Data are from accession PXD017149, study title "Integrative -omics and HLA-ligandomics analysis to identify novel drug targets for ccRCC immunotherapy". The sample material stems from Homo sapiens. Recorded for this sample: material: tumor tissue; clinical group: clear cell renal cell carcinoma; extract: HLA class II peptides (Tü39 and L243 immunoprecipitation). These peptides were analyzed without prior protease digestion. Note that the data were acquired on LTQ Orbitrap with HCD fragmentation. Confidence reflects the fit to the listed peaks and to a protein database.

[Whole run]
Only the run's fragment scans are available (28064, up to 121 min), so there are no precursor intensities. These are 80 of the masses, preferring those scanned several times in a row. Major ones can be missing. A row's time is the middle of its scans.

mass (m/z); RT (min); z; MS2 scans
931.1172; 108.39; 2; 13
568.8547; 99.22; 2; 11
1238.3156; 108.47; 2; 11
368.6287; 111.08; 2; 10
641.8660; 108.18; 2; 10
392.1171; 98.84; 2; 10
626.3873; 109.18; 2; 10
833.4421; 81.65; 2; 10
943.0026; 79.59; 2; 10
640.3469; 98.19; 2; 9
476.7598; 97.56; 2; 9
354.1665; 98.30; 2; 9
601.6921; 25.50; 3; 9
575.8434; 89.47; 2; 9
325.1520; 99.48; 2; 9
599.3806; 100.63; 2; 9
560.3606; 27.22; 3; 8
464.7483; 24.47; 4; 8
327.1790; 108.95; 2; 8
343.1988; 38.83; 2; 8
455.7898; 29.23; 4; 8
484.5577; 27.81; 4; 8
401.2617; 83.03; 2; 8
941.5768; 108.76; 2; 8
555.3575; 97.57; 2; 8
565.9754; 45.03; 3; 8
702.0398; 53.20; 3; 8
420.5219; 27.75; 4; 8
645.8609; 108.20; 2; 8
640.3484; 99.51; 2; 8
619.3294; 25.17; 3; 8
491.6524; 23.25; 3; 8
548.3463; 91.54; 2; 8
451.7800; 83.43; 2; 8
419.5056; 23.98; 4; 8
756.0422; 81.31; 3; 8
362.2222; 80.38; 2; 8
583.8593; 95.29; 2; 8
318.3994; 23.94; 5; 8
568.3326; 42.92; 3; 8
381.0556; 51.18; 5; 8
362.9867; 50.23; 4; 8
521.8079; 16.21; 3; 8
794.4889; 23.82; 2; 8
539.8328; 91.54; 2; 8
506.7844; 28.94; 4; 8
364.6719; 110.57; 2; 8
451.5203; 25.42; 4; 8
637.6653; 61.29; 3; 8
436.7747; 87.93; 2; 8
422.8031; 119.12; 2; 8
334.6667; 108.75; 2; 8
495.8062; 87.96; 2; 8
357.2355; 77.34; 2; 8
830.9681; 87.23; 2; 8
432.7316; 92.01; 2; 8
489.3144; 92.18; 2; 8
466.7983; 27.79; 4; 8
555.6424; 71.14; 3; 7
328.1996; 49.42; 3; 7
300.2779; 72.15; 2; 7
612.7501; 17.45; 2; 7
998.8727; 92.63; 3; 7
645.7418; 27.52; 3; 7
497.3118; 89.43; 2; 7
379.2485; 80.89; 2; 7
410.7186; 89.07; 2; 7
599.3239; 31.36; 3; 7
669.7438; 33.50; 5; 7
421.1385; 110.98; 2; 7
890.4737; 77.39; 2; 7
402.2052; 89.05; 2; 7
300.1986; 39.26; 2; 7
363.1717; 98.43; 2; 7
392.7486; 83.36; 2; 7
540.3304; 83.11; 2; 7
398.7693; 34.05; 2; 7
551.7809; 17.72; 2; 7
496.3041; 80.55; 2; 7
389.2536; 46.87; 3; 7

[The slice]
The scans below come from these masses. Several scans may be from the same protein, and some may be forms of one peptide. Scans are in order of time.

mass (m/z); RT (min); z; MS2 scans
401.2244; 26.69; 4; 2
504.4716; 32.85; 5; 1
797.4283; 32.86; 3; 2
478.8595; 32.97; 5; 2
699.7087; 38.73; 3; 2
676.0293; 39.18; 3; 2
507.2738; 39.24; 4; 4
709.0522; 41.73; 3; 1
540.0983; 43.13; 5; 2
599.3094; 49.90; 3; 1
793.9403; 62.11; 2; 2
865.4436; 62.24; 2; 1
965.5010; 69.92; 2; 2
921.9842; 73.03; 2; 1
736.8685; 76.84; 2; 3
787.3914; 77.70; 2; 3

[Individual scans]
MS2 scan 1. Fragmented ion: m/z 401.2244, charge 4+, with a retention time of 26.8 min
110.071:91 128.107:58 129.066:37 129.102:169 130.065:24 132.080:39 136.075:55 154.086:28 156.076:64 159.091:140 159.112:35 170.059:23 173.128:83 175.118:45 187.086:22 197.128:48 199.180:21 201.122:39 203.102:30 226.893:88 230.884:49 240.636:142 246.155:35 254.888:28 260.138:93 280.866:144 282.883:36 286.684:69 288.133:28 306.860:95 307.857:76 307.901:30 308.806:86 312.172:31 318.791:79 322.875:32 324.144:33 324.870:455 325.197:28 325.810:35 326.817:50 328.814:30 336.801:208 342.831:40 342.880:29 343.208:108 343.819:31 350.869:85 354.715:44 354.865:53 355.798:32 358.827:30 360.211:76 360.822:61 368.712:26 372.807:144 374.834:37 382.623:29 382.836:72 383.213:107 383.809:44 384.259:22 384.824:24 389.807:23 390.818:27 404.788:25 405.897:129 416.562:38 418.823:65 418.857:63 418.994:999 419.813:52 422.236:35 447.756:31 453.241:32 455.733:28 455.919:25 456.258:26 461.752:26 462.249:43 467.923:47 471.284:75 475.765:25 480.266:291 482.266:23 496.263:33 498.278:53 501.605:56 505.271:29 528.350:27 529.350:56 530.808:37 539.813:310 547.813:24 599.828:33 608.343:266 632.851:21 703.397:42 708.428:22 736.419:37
Candidate sequences:
1) VTWHKRGGSLPARH - 0.99
From: Basement membrane-specific heparan sulfate proteoglycan core protein (HSPG2, P98160)
Marked peaks:
110.071	immonium H
156.076	y1
159.091	immonium W
173.128	a2
201.122	b2
240.636	y4++
325.197	internal-PAR
360.211	y10+++
383.213	y3
405.897	y11+++
453.241	b8-NH3++
461.752	b8++
467.923	y12+++
475.765	y9++
480.266	y4
496.263	b9-H2O++
501.605	y13+++
505.271	b9++
530.808	y10-H2O++
539.813	y10++
599.828	y11-NH3++
608.343	y11++

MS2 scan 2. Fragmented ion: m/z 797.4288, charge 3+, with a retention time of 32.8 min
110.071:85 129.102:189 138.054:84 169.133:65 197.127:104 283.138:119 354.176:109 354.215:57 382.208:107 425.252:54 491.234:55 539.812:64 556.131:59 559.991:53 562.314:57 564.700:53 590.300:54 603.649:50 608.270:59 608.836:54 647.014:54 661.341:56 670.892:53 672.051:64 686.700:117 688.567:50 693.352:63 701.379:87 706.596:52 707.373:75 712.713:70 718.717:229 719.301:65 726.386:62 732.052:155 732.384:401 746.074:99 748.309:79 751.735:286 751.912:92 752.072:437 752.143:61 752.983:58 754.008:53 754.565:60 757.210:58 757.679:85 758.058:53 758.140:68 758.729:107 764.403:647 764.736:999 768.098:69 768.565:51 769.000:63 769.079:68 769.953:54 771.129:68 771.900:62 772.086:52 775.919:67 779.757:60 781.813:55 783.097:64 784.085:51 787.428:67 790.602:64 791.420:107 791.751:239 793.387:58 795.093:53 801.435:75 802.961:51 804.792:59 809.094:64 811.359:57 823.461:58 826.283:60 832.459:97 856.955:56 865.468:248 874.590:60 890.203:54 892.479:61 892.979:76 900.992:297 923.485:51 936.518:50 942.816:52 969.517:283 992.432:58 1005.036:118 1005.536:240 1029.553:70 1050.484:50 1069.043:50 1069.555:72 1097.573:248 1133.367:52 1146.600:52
Candidate sequences:
1) VPGQAHAQVTWHKRGGSLPARH - 0.90
From: Basement membrane-specific heparan sulfate proteoglycan core protein (HSPG2, P98160)
Marked peaks:
110.071	immonium H
169.133	a2
197.127	b2
283.138	internal-PGQ
354.176	internal-PGQA
354.215	a4
382.208	b4
491.234	internal-PGQAH
539.812	y10++
590.300	b6
661.341	b7
701.379	y12++
732.052	y20+++
732.384	y20+++ iso1
751.912	y13++
764.403	y21+++
764.736	y21+++ iso1
791.420	precursor-H2O+++
791.751	precursor-NH3+++
801.435	y14++
856.955	y15-NH3++
865.468	y15++
892.479	y16-NH3++
892.979	y16-NH3++ iso1
900.992	y16++
969.517	y17++
1005.036	y18++
1005.536	y18++ iso1
1097.573	y20++

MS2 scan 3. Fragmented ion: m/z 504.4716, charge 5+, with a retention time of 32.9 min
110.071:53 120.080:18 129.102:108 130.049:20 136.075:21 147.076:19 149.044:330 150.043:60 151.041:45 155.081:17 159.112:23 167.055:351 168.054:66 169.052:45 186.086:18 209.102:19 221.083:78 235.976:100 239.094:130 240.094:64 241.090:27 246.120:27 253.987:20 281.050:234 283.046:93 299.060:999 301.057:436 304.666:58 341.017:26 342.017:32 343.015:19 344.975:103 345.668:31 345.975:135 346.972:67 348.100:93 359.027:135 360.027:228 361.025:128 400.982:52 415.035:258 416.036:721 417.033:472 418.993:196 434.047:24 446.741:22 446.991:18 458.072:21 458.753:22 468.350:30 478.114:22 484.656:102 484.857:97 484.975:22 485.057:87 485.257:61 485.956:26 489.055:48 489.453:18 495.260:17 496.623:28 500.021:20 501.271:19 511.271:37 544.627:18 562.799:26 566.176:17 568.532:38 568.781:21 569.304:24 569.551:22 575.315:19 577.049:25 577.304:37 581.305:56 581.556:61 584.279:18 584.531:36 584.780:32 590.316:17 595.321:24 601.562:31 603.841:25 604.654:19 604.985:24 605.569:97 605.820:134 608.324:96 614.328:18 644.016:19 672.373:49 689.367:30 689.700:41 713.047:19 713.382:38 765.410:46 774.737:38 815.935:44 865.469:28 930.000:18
Against scan 2, the neutral mass is about 128.06 Da heavier. Moved by the same mass, divided by the ion's charge: that scan's y10++ to 603.841 (y11++ here), y12++ to 765.410 (y13++ here), y13++ to 815.935 (y14++ here), y20+++ to 774.737 (y21+++ here).
Candidate sequences:
1) VPGQAHAQVTWHKRGGSLPARHQ - 0.90
From: Basement membrane-specific heparan sulfate proteoglycan core protein (HSPG2, P98160)
Marked peaks:
110.071	immonium H
130.049	y1-NH3
147.076	y1
304.666	y5++
484.656	y22^5
484.857	y22^5 iso1
485.057	y22^5 iso2
485.257	y22^5 iso3
495.260	b10++
511.271	y4
603.841	y11++
608.324	y5
672.373	y12++
689.367	y18+++
689.700	y18+++ iso1
713.047	y19+++
713.382	y19+++ iso1
765.410	y13++
774.737	y21+++
815.935	y14++
865.469	y8

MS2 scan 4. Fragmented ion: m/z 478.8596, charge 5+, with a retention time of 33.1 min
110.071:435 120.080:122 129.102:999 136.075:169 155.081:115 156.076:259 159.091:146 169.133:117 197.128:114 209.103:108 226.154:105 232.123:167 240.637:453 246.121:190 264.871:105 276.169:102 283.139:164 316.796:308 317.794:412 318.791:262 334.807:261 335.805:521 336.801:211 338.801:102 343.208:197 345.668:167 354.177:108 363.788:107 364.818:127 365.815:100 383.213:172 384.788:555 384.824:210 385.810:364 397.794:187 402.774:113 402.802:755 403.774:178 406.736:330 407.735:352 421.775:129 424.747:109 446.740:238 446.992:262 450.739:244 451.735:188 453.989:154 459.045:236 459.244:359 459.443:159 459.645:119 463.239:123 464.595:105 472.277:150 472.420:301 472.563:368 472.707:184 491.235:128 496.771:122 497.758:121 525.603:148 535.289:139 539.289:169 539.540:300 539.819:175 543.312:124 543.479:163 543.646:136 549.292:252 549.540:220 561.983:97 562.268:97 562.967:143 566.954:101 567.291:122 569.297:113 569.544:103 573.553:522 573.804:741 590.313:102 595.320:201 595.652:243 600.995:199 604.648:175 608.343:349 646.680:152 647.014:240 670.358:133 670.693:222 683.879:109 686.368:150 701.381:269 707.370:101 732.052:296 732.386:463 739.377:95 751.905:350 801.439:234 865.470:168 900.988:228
Same neutral mass as scan 2, in a different charge state and at about the same time. The peaks in common include scan 2's b2, y10++, y12++, y13++, y14++, y15++, y16++ and y20+++.
Candidate sequences:
1) VPGQAHAQVTWHKRGGSLPARH - 0.99
From: Basement membrane-specific heparan sulfate proteoglycan core protein (HSPG2, P98160)
Marked peaks:
110.071	immonium H
156.076	y1
159.091	immonium W
169.133	a2
197.128	b2
226.154	a3
232.123	y4-NH3++
240.637	y4++
283.139	internal-PGQ
354.177	internal-PGQA
383.213	y3
459.045	y21^5
459.244	y21^5 iso1
459.443	y21^5 iso2
459.645	y21^5 iso3
463.239	y4-NH3
491.235	internal-PGQAH
539.819	y10++
562.268	internal-PGQAHA
600.995	y16+++
608.343	y11++
646.680	y17+++
647.014	y17+++ iso1
670.358	y18+++
670.693	y18+++ iso1
701.381	y12++
732.052	y20+++
732.386	y20+++ iso1
751.905	y13++
801.439	y14++
865.470	y15++
900.988	y16++

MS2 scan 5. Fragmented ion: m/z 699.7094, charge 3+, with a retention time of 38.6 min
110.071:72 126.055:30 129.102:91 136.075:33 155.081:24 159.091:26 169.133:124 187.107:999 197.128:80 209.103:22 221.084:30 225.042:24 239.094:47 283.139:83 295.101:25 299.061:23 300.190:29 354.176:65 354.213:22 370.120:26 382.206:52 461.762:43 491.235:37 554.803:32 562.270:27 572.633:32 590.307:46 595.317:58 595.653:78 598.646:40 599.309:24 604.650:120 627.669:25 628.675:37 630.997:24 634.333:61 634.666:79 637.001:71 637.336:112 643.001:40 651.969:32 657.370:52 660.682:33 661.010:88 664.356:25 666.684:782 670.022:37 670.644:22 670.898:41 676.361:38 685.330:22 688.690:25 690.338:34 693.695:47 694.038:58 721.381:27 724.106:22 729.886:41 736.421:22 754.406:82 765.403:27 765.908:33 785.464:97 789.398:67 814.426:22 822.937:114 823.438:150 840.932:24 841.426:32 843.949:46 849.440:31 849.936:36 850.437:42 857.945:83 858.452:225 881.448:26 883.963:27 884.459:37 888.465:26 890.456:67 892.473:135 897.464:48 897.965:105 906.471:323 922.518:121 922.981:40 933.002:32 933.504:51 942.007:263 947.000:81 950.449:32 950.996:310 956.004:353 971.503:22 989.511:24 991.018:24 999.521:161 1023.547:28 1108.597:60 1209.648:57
Compared with scan 4, this peptide measures about 293.16 Da lighter. The peaks in common include scan 4's b2. Shifted by that mass, divided by the ion's charge: that scan's y11++ to 461.762 (y9++ here), y12++ to 554.803 (y10++ here), y16++ to 754.406 (y14++ here), y20+++ to 634.333 (y18+++ here).
Candidate sequences:
1) VPGQAHAQVTWHKRGGSLPA - 0.99
From: Basement membrane-specific heparan sulfate proteoglycan core protein (HSPG2, P98160)
Marked peaks:
110.071	immonium H
155.081	internal-PG
159.091	immonium W
169.133	a2
187.107	y2
197.128	b2
209.103	internal-AH
283.139	internal-PGQ
300.190	y3
354.176	internal-PGQA
354.213	a4
382.206	b4
461.762	y9++
491.235	internal-PGQAH
554.803	y10++
562.270	internal-PGQAHA
590.307	b6
634.333	y18+++
634.666	y18+++ iso1
657.370	y7
666.684	y19+++
693.695	precursor-H2O+++
754.406	y14++
785.464	y8
789.398	b8
814.426	y15-NH3++
822.937	y15++
823.438	y15++ iso1
849.936	y16-NH3++
850.437	y16-NH3++ iso1
858.452	y16++
888.465	b9
890.456	b17-H2O++
922.518	y9
947.000	b18-H2O++
950.996	y18++
956.004	b18++
971.503	b10-H2O
989.511	b10
999.521	y19++
1108.597	y10
1209.648	y11

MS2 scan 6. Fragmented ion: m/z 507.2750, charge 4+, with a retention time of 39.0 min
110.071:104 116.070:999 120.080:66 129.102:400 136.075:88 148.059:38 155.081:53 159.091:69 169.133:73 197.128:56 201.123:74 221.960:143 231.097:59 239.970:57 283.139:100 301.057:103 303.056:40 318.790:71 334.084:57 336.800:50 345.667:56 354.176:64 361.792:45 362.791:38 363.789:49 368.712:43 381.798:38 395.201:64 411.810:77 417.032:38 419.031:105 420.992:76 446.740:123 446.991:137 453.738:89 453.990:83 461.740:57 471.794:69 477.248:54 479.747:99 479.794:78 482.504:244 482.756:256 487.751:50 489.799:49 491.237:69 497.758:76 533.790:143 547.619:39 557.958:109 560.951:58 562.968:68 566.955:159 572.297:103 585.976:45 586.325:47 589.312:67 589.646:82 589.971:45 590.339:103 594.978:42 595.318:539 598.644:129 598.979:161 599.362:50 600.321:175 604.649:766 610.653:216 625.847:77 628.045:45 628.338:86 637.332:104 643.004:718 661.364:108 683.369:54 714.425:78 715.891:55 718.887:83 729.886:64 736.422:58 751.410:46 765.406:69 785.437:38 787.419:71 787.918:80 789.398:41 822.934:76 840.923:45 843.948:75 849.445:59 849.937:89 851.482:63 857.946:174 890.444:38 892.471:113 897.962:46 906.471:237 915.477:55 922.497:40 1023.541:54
Compared with scan 5, the neutral mass is about 71.04 Da lighter. The peaks in common include that scan's b2 and b8. Shifted by that mass, divided by the ion's charge: that scan's y2 to 116.070 (y1 here), y7 to 586.325 (y6 here), y8 to 714.425 (y7 here), y9 to 851.482 (y8 here), y14++ to 718.887 (y13++ here).
Candidate sequences:
1) VPGQAHAQVTWHKRGGSLP - 0.99
From: Basement membrane-specific heparan sulfate proteoglycan core protein (HSPG2, P98160)
Marked peaks:
110.071	immonium H
116.070	y1
159.091	immonium W
169.133	a2
197.128	b2
283.139	internal-PGQ
354.176	internal-PGQA
395.201	b8++
482.504	y18++++
482.756	y18++++ iso1
491.237	internal-PGQAH
572.297	b6-H2O
586.325	y6
610.653	y17+++
643.004	y18+++
683.369	y12++
714.425	y7
718.887	y13++
787.419	y14++
787.918	y14++ iso1
789.398	b8
822.934	y15++
851.482	y8
906.471	y17-H2O++
915.477	y17++

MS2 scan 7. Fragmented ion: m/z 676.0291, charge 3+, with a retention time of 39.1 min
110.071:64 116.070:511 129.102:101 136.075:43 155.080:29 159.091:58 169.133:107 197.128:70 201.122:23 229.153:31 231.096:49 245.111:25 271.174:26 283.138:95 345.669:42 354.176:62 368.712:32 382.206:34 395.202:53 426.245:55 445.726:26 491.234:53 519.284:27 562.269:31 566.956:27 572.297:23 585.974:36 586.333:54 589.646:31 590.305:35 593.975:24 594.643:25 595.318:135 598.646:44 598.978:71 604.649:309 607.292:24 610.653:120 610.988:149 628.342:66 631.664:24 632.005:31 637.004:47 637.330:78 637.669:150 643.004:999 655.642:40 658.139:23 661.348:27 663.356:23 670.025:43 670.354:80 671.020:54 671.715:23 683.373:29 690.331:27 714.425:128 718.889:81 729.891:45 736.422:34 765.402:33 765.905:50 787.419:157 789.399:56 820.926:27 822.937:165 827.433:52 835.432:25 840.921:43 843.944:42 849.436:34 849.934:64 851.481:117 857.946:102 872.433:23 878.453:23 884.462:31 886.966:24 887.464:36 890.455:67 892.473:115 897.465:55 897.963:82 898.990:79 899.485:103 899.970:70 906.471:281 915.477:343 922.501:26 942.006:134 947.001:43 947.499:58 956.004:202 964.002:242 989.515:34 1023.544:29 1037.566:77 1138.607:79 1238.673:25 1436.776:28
Same neutral mass as scan 6, in a different charge state and at about the same time. Shared peaks include that scan's y8, y12++, y13++, y14++, y15++, y17++, y17+++ and y18+++.
Candidate sequences:
1) VPGQAHAQVTWHKRGGSLP - 0.99
From: Basement membrane-specific heparan sulfate proteoglycan core protein (HSPG2, P98160)
Marked peaks:
110.071	immonium H
116.070	y1
155.080	internal-PG
159.091	immonium W
169.133	a2
197.128	b2
201.122	internal-VT
229.153	y2
283.138	internal-PGQ
354.176	internal-PGQA
382.206	b4
395.202	b8++
426.245	y8++
491.234	internal-PGQAH
519.284	y9++
562.269	internal-PGQAHA
572.297	b6-H2O
586.333	y6
590.305	b6
610.653	y17+++
610.988	y17+++ iso1
643.004	y18+++
670.025	precursor-H2O+++
670.354	precursor-NH3+++
683.373	y12++
714.425	y7
718.889	y13++
787.419	y14++
789.399	b8
822.937	y15++
827.433	b15++
851.481	y8
878.453	y16-NH3++
886.966	y16++
887.464	y16++ iso1
890.455	b17-H2O++
906.471	y17-H2O++
915.477	y17++
947.001	b18-H2O++
947.499	b18-NH3++
956.004	b18++
964.002	y18++
989.515	b10
1037.566	y9
1138.607	y10
1436.776	y13

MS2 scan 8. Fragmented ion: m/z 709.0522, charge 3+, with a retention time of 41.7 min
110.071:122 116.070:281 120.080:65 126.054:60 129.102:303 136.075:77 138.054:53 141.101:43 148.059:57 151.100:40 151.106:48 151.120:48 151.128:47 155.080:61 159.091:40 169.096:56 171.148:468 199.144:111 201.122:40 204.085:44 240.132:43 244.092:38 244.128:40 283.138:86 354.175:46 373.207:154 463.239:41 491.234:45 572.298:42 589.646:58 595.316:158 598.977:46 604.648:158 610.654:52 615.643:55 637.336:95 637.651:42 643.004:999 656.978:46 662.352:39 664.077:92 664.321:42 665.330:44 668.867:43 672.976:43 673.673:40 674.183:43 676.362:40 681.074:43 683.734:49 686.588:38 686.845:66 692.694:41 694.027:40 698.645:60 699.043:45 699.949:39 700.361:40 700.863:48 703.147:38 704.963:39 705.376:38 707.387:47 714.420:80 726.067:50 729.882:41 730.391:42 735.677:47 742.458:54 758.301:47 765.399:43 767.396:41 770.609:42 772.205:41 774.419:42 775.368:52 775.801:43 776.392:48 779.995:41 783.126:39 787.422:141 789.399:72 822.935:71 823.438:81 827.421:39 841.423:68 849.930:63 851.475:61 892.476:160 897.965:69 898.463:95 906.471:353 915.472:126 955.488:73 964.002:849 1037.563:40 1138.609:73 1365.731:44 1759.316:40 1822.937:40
Relative to scan 6, this peptide measures about 99.06 Da heavier. Shared peaks include that scan's y1, y7, y8, y14++, y15++, y17++, y17+++ and y18+++.
Candidate sequences:
1) VVPGQAHAQVTWHKRGGSLP - 0.99
From: Basement membrane-specific heparan sulfate proteoglycan core protein (HSPG2, P98160)
Marked peaks:
110.071	immonium H
116.070	y1
159.091	immonium W
171.148	a2
199.144	b2
283.138	internal-PGQ
354.175	internal-PGQA
373.207	y4
491.234	internal-PGQAH
610.654	y17+++
643.004	y18+++
714.420	y7
787.422	y14++
822.935	y15++
823.438	y15++ iso1
851.475	y8
906.471	y17-H2O++
915.472	y17++
955.488	y18-NH3++
964.002	y18++
1037.563	y9
1138.609	y10
1365.731	y12

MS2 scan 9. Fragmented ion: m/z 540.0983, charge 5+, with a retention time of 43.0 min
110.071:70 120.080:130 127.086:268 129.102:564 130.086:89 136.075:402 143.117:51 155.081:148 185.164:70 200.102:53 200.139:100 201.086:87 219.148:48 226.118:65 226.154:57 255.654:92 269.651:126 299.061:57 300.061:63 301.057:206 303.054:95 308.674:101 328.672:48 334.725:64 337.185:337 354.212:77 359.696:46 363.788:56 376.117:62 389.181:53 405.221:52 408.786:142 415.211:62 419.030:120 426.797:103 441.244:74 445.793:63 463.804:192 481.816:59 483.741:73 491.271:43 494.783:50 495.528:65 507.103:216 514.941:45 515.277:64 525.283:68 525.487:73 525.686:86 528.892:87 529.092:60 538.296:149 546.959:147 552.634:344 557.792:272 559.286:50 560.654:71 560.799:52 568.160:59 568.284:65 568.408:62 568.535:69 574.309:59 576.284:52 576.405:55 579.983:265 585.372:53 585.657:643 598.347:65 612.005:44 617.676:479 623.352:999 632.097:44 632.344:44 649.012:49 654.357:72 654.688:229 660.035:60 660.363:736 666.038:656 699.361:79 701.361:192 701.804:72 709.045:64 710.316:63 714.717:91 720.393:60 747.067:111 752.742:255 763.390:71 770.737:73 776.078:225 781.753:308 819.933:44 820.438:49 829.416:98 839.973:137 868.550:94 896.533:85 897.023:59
Candidate sequences:
1) GPAKSPYQLVLQHSRLRGRQHGPN - 0.90
From: Transforming growth factor-beta-induced protein ig-h3 (TGFBI, Q15582)
Marked peaks:
110.071	immonium H
127.086	a2
136.075	immonium Y
155.081	b2
200.139	internal-AK
226.118	b3
269.651	b6++
337.185	b4-NH3
354.212	b4
389.181	internal-PYQ
415.211	b8++
441.244	b5
514.941	y13+++
515.277	y13+++ iso1
538.296	b6
552.634	y14+++
585.657	y15+++
623.352	y16+++
666.038	y17+++
699.361	y12-NH3++
701.361	b7
720.393	y18+++
752.742	y19+++
763.390	y13-NH3++
781.753	y20+++
819.933	y14-NH3++
820.438	y14-NH3++ iso1
829.416	b8

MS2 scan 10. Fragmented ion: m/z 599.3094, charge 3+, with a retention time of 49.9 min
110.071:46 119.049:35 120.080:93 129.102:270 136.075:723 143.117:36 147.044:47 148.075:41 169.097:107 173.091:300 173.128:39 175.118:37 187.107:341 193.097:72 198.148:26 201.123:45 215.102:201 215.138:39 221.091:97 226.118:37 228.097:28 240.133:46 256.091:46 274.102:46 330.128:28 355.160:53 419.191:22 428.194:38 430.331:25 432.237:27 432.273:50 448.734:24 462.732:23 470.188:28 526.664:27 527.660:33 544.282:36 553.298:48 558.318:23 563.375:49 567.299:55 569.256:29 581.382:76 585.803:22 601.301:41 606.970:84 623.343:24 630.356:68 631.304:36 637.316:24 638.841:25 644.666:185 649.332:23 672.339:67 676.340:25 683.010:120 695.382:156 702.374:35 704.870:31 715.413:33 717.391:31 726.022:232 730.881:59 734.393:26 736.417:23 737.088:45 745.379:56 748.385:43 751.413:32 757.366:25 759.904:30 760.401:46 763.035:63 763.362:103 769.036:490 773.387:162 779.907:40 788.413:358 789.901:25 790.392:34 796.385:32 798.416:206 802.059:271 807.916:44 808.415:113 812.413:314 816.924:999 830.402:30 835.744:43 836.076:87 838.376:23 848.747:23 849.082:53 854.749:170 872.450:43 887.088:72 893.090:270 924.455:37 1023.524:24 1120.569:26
Candidate sequences:
1) YGGELRFTVTQRSQPG - 0.99
From: Basement membrane-specific heparan sulfate proteoglycan core protein (HSPG2, P98160)
Marked peaks:
120.080	immonium F
136.075	immonium Y
173.091	y2
173.128	internal-TV-CO
193.097	a2
201.123	internal-TV
221.091	b2
226.118	internal-QP
462.732	b8++
544.282	y5
638.841	y11++
672.339	y6
676.340	b6
695.382	y12++
704.870	b12++
748.385	b13++
759.904	y13++
760.401	y13++ iso1
773.387	y7
779.907	y14-NH3++
788.413	y14++
807.916	y15-H2O++
808.415	y15-NH3++
812.413	b14++
816.924	y15++
872.450	y8
924.455	b8
1023.524	b9
1120.569	y10

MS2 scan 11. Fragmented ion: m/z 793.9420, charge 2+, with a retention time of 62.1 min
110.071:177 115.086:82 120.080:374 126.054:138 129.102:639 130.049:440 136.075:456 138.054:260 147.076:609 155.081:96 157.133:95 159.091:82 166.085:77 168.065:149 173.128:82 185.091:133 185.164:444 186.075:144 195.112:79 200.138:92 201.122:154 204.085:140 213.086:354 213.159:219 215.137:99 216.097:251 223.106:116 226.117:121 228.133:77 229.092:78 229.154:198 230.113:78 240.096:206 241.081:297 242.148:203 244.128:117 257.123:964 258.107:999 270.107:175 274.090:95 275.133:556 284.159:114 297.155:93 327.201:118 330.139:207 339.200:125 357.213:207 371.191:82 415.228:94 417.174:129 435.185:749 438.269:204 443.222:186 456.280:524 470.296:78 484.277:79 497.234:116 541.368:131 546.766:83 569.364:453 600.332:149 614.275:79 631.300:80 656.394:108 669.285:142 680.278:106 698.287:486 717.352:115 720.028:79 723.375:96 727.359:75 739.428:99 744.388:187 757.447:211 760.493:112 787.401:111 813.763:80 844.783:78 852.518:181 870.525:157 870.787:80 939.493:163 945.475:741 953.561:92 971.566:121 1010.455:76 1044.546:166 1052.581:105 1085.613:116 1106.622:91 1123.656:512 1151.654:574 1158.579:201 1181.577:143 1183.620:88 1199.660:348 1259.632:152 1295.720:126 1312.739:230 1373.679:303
Candidate sequences:
1) IDKVISTITNNIQQ - 0.99
From: Transforming growth factor-beta-induced protein ig-h3 (TGFBI, Q15582)
Marked peaks:
130.049	y1-NH3
147.076	y1
201.122	a2
257.123	y2-H2O
258.107	y2-NH3
275.133	y2
330.139	internal-TNN
339.200	b3-H2O
357.213	b3
371.191	y3-NH3
438.269	b4-H2O
443.222	internal-ITNN
456.280	b4
541.368	a5
569.364	b5
600.332	b11++
656.394	b6
717.352	y6
739.428	b7-H2O
757.447	b7
852.518	b8-H2O
870.525	b8
953.561	b9-H2O
971.566	b9
1085.613	b10
1199.660	b11
1295.720	b12-NH3
1312.739	b12
Probably co-isolated: IVNTNVPRASVPDGF, 2+, precursor 793.42. Ions: y1 166.085, b2 213.159, y2 223.106, b3 327.201, y4 435.185, y9 945.475, y10 1044.546, b10 1052.581, b11 1151.654, y11 1158.579, y12 1259.632, y13 1373.679

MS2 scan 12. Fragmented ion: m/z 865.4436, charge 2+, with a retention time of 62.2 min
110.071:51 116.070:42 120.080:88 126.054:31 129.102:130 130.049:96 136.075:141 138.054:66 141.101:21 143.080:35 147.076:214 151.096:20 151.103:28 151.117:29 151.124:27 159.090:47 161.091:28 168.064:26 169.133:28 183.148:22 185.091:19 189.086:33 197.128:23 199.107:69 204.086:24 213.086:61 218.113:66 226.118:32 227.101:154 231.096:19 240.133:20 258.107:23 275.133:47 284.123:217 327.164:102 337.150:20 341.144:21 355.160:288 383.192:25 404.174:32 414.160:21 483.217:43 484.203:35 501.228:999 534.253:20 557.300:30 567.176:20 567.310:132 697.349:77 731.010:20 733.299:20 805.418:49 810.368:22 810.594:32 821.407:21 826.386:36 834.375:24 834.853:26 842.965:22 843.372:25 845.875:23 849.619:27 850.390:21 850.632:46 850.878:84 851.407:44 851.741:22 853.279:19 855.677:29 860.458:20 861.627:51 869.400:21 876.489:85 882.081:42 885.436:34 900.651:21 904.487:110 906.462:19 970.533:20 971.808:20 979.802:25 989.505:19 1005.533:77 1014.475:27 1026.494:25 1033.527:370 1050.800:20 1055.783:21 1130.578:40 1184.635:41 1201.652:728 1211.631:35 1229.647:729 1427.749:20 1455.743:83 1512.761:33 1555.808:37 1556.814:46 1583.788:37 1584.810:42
Candidate sequences:
1) RLTGEFTVEPVPEGAQ - 0.99
From: Basement membrane-specific heparan sulfate proteoglycan core protein (HSPG2, P98160)
Marked peaks:
120.080	immonium F
130.049	y1-NH3
147.076	y1
169.133	internal-PV-CO
197.128	internal-PV
199.107	internal-EP-CO
218.113	y2
227.101	internal-EP
258.107	y3-NH3
275.133	y3
284.123	internal-PEG
355.160	internal-PEGA
383.192	internal-VPEG
404.174	y4
483.217	y5-H2O
484.203	y5-NH3
501.228	y5
557.300	b5
697.349	y7
805.418	b7
826.386	y8
876.489	a8
904.487	b8
1005.533	a9
1033.527	b9
1130.578	b10
1201.652	a11
1211.631	b11-H2O
1229.647	b11
1427.749	a13
1455.743	b13
1512.761	b14
1555.808	a15
1556.814	a15 iso1
1583.788	b15

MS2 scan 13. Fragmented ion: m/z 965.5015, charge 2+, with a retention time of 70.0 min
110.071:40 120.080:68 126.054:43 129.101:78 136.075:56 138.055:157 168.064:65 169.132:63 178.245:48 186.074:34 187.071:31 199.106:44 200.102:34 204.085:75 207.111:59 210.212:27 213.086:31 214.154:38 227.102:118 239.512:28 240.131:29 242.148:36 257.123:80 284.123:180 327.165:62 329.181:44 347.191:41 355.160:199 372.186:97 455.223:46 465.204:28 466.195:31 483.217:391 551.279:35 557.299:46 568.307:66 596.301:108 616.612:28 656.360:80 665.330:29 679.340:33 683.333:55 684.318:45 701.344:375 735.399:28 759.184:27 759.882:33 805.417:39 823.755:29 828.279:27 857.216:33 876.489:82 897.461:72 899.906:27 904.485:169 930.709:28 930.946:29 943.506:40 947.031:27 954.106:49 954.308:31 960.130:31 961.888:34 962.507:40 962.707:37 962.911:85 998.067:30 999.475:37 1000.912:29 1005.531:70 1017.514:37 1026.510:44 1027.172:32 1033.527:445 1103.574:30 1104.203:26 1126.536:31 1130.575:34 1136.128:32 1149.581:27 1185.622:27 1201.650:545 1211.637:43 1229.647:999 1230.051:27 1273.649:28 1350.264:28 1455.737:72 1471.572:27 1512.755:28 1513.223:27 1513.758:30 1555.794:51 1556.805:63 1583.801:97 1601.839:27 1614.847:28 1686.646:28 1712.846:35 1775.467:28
Compared with scan 12, the neutral mass is about 200.12 Da heavier. The peaks in common include that scan's b7, b8, b9, b10, b11, b13, b14 and b15. Moved by the same mass: that scan's y1 to 347.191 (y3 here), y5 to 701.344 (y7 here), y7 to 897.461 (y9 here), y8 to 1026.510 (y10 here).
Candidate sequences:
1) RLTGEFTVEPVPEGAQLS - 0.99
From: Basement membrane-specific heparan sulfate proteoglycan core protein (HSPG2, P98160)
Marked peaks:
120.080	immonium F
257.123	internal-GAQ
284.123	internal-PEG
329.181	y3-H2O
347.191	y3
355.160	internal-PEGA
483.217	internal-PEGAQ
551.279	internal-PVPEGA
557.299	b5
596.301	internal-PEGAQL
683.333	y7-H2O
684.318	y7-NH3
701.344	y7
805.417	b7
876.489	a8
897.461	y9
904.485	b8
1005.531	a9
1026.510	y10
1033.527	b9
1130.575	b10
1201.650	a11
1211.637	b11-H2O
1229.647	b11
1455.737	b13
1512.755	b14
1513.758	b14 iso1
1555.794	a15
1556.805	a15 iso1
1583.801	b15

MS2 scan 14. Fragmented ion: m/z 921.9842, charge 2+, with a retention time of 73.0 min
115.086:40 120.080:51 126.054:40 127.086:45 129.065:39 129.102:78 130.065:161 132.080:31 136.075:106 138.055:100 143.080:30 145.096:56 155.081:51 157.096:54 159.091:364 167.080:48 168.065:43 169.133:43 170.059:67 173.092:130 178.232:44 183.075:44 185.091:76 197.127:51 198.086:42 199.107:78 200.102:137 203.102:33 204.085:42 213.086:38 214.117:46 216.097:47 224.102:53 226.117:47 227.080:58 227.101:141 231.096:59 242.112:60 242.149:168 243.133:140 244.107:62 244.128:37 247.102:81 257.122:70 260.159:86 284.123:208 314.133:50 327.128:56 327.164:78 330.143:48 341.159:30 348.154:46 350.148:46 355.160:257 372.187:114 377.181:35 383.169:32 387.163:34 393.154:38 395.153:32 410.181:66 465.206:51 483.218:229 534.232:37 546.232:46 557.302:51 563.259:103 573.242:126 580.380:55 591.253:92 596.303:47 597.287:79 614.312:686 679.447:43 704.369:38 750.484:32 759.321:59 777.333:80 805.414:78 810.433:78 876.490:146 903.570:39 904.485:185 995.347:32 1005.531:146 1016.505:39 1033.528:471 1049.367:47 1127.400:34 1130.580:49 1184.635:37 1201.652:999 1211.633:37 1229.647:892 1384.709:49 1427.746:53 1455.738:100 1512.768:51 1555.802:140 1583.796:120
Relative to scan 13, the neutral mass is about 87.03 Da lighter. The peaks in common include scan 13's b7, b8, b9, b10, b11, b13, b14 and b15. Moved by the same mass: scan 13's y3 to 260.159 (y2 here), y7 to 614.312 (y6 here), y9 to 810.433 (y8 here).
Candidate sequences:
1) RLTGEFTVEPVPEGAQL - 0.99
From: Basement membrane-specific heparan sulfate proteoglycan core protein (HSPG2, P98160)
Marked peaks:
120.080	immonium F
242.149	y2-H2O
243.133	y2-NH3
257.122	internal-GAQ
260.159	y2
284.123	internal-PEG
355.160	internal-PEGA
483.218	internal-PEGAQ
557.302	b5
596.303	y6-H2O
597.287	y6-NH3
614.312	y6
704.369	b6
805.414	b7
810.433	y8
876.490	a8
904.485	b8
1005.531	a9
1016.505	b9-NH3
1033.528	b9
1130.580	b10
1201.652	a11
1211.633	b11-H2O
1229.647	b11
1427.746	a13
1455.738	b13
1512.768	b14
1555.802	a15
1583.796	b15

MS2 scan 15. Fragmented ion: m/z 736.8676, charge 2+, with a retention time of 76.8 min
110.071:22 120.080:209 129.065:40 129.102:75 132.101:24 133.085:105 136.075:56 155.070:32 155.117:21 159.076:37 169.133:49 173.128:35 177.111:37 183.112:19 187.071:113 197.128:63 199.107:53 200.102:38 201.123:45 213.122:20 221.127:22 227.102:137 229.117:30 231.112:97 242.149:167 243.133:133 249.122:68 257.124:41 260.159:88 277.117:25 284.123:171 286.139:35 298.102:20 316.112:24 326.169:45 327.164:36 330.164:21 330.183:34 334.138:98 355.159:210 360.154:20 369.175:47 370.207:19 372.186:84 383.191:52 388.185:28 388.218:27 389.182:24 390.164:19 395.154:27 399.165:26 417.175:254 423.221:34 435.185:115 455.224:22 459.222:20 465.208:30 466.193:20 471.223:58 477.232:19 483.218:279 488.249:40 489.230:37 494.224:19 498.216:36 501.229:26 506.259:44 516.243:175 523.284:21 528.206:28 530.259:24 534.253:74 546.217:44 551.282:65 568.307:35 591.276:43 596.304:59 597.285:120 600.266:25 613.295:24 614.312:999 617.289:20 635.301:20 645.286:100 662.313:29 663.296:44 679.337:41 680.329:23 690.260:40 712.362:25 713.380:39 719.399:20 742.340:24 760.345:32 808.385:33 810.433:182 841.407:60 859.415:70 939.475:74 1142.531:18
Relative to scan 14, this peptide measures about 370.23 Da lighter. Shared peaks include that scan's y2, y6 and y8. Shifted by that mass: that scan's b5 to 187.071 (b2 here), b6 to 334.138 (b3 here), b7 to 435.185 (b4 here), b8 to 534.253 (b5 here), b9 to 663.296 (b6 here).
Candidate sequences:
1) GEFTVEPVPEGAQL - 0.99
From: Basement membrane-specific heparan sulfate proteoglycan core protein (HSPG2, P98160)
Marked peaks:
120.080	immonium F
129.065	internal-GA
132.101	y1
159.076	a2
169.133	internal-PV-CO
173.128	internal-TV-CO
183.112	internal-TV-H2O
187.071	b2
197.128	internal-PV
199.107	internal-EP-CO
200.102	internal-AQ
201.123	internal-TV
221.127	internal-FT-CO
227.102	internal-EP
229.117	internal-VE
231.112	internal-FT-H2O
242.149	y2-H2O
243.133	y2-NH3
249.122	internal-FT
257.124	internal-GAQ
260.159	y2
277.117	internal-EF
284.123	internal-PEG
326.169	internal-VEP
330.164	internal-TVE
334.138	b3
355.159	internal-PEGA
370.207	y4-H2O
383.191	internal-VPEG
388.218	y4
417.175	b4-H2O
423.221	internal-EPVP
435.185	b4
477.232	internal-EFTV
483.218	internal-PEGAQ
506.259	a5
516.243	b5-H2O
534.253	b5
551.282	internal-PVPEGA
596.304	y6-H2O
597.285	y6-NH3
614.312	y6
635.301	a6
645.286	b6-H2O
663.296	b6
713.380	y7
742.340	b7-H2O
760.345	b7
810.433	y8
841.407	b8-H2O
859.415	b8
939.475	y9
1142.531	b11

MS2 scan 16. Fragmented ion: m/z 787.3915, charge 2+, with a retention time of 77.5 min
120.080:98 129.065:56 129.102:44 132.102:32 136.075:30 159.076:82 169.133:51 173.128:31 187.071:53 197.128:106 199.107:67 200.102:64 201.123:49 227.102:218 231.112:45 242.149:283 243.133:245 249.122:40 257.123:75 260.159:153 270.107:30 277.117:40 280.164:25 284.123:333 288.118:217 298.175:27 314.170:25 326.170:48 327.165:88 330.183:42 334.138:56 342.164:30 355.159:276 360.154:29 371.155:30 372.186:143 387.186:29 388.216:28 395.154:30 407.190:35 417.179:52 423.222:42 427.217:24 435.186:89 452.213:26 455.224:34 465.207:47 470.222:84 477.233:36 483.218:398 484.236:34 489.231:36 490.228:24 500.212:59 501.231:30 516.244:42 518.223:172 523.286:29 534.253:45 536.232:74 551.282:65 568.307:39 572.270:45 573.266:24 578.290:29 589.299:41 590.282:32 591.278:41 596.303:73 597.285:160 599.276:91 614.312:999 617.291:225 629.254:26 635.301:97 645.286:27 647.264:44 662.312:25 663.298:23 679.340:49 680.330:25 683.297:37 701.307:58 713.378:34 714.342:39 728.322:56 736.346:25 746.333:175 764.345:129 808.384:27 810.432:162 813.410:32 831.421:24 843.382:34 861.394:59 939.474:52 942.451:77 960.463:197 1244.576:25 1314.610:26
Against scan 15, this peptide measures about 101.05 Da heavier. The peaks in common include that scan's y1, y2, y4, y6, y7, y8 and y9. Moved by the same mass: that scan's b2 to 288.118 (b3 here), b3 to 435.186 (b4 here), b4 to 536.232 (b5 here), b5 to 635.301 (b6 here), b6 to 764.345 (b7 here).
Candidate sequences:
1) TGEFTVEPVPEGAQL - 0.99
From: Basement membrane-specific heparan sulfate proteoglycan core protein (HSPG2, P98160)
Marked peaks:
120.080	immonium F
129.065	internal-GA
132.102	y1
159.076	b2
169.133	internal-PV-CO
173.128	internal-TV-CO
187.071	internal-GE
197.128	internal-PV
199.107	internal-EP-CO
200.102	internal-AQ
201.123	internal-TV
227.102	internal-EP
231.112	internal-FT-H2O
242.149	y2-H2O
243.133	y2-NH3
249.122	internal-FT
257.123	internal-GAQ
260.159	y2
270.107	b3-H2O
277.117	internal-EF
284.123	internal-PEG
288.118	b3
314.170	y3-NH3
326.170	internal-VEP
334.138	internal-GEF
355.159	internal-PEGA
388.216	y4
407.190	a4
417.179	b4-H2O
423.222	internal-EPVP
427.217	internal-TVEP
435.186	b4
477.233	internal-EFTV
483.218	internal-PEGAQ
518.223	b5-H2O
536.232	b5
551.282	internal-PVPEGA
596.303	y6-H2O
597.285	y6-NH3
614.312	y6
617.291	b6-H2O
635.301	b6
713.378	y7
736.346	a7
746.333	b7-H2O
764.345	b7
810.432	y8
843.382	b8-H2O
861.394	b8
939.474	y9
942.451	b9-H2O
960.463	b9
1314.610	b13

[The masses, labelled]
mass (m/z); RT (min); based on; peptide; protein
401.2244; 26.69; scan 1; VTWHKRGGSLPARH; HSPG2
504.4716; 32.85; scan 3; VPGQAHAQVTWHKRGGSLPARHQ; HSPG2
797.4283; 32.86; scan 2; VPGQAHAQVTWHKRGGSLPARH; HSPG2
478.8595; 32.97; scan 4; VPGQAHAQVTWHKRGGSLPARH; HSPG2
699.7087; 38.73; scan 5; VPGQAHAQVTWHKRGGSLPA; HSPG2
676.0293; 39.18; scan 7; VPGQAHAQVTWHKRGGSLP; HSPG2
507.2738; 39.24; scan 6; VPGQAHAQVTWHKRGGSLP; HSPG2
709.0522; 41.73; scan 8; VVPGQAHAQVTWHKRGGSLP; HSPG2
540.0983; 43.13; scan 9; GPAKSPYQLVLQHSRLRGRQHGPN; TGFBI
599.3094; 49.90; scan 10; YGGELRFTVTQRSQPG; HSPG2
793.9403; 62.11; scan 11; IDKVISTITNNIQQ; TGFBI
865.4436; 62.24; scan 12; RLTGEFTVEPVPEGAQ; HSPG2
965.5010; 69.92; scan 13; RLTGEFTVEPVPEGAQLS; HSPG2
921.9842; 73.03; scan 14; RLTGEFTVEPVPEGAQL; HSPG2
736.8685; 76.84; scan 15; GEFTVEPVPEGAQL; HSPG2
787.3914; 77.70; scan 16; TGEFTVEPVPEGAQL; HSPG2

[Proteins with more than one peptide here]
- Scans 1, 2, 3, 4, 5, 6, 7, 8, 10, 12, 13, 14, 15 and 16: 12 peptides of Basement membrane-specific heparan sulfate proteoglycan core protein (HSPG2, P98160). These scans cover residues 1005-1020, 1366-1383 and 2174-2197 of its 4391 residues.
- Scans 9 and 11: 2 peptides of Transforming growth factor-beta-induced protein ig-h3 (TGFBI, Q15582). These scans cover residues 24-47 and 232-245 of its 683 residues.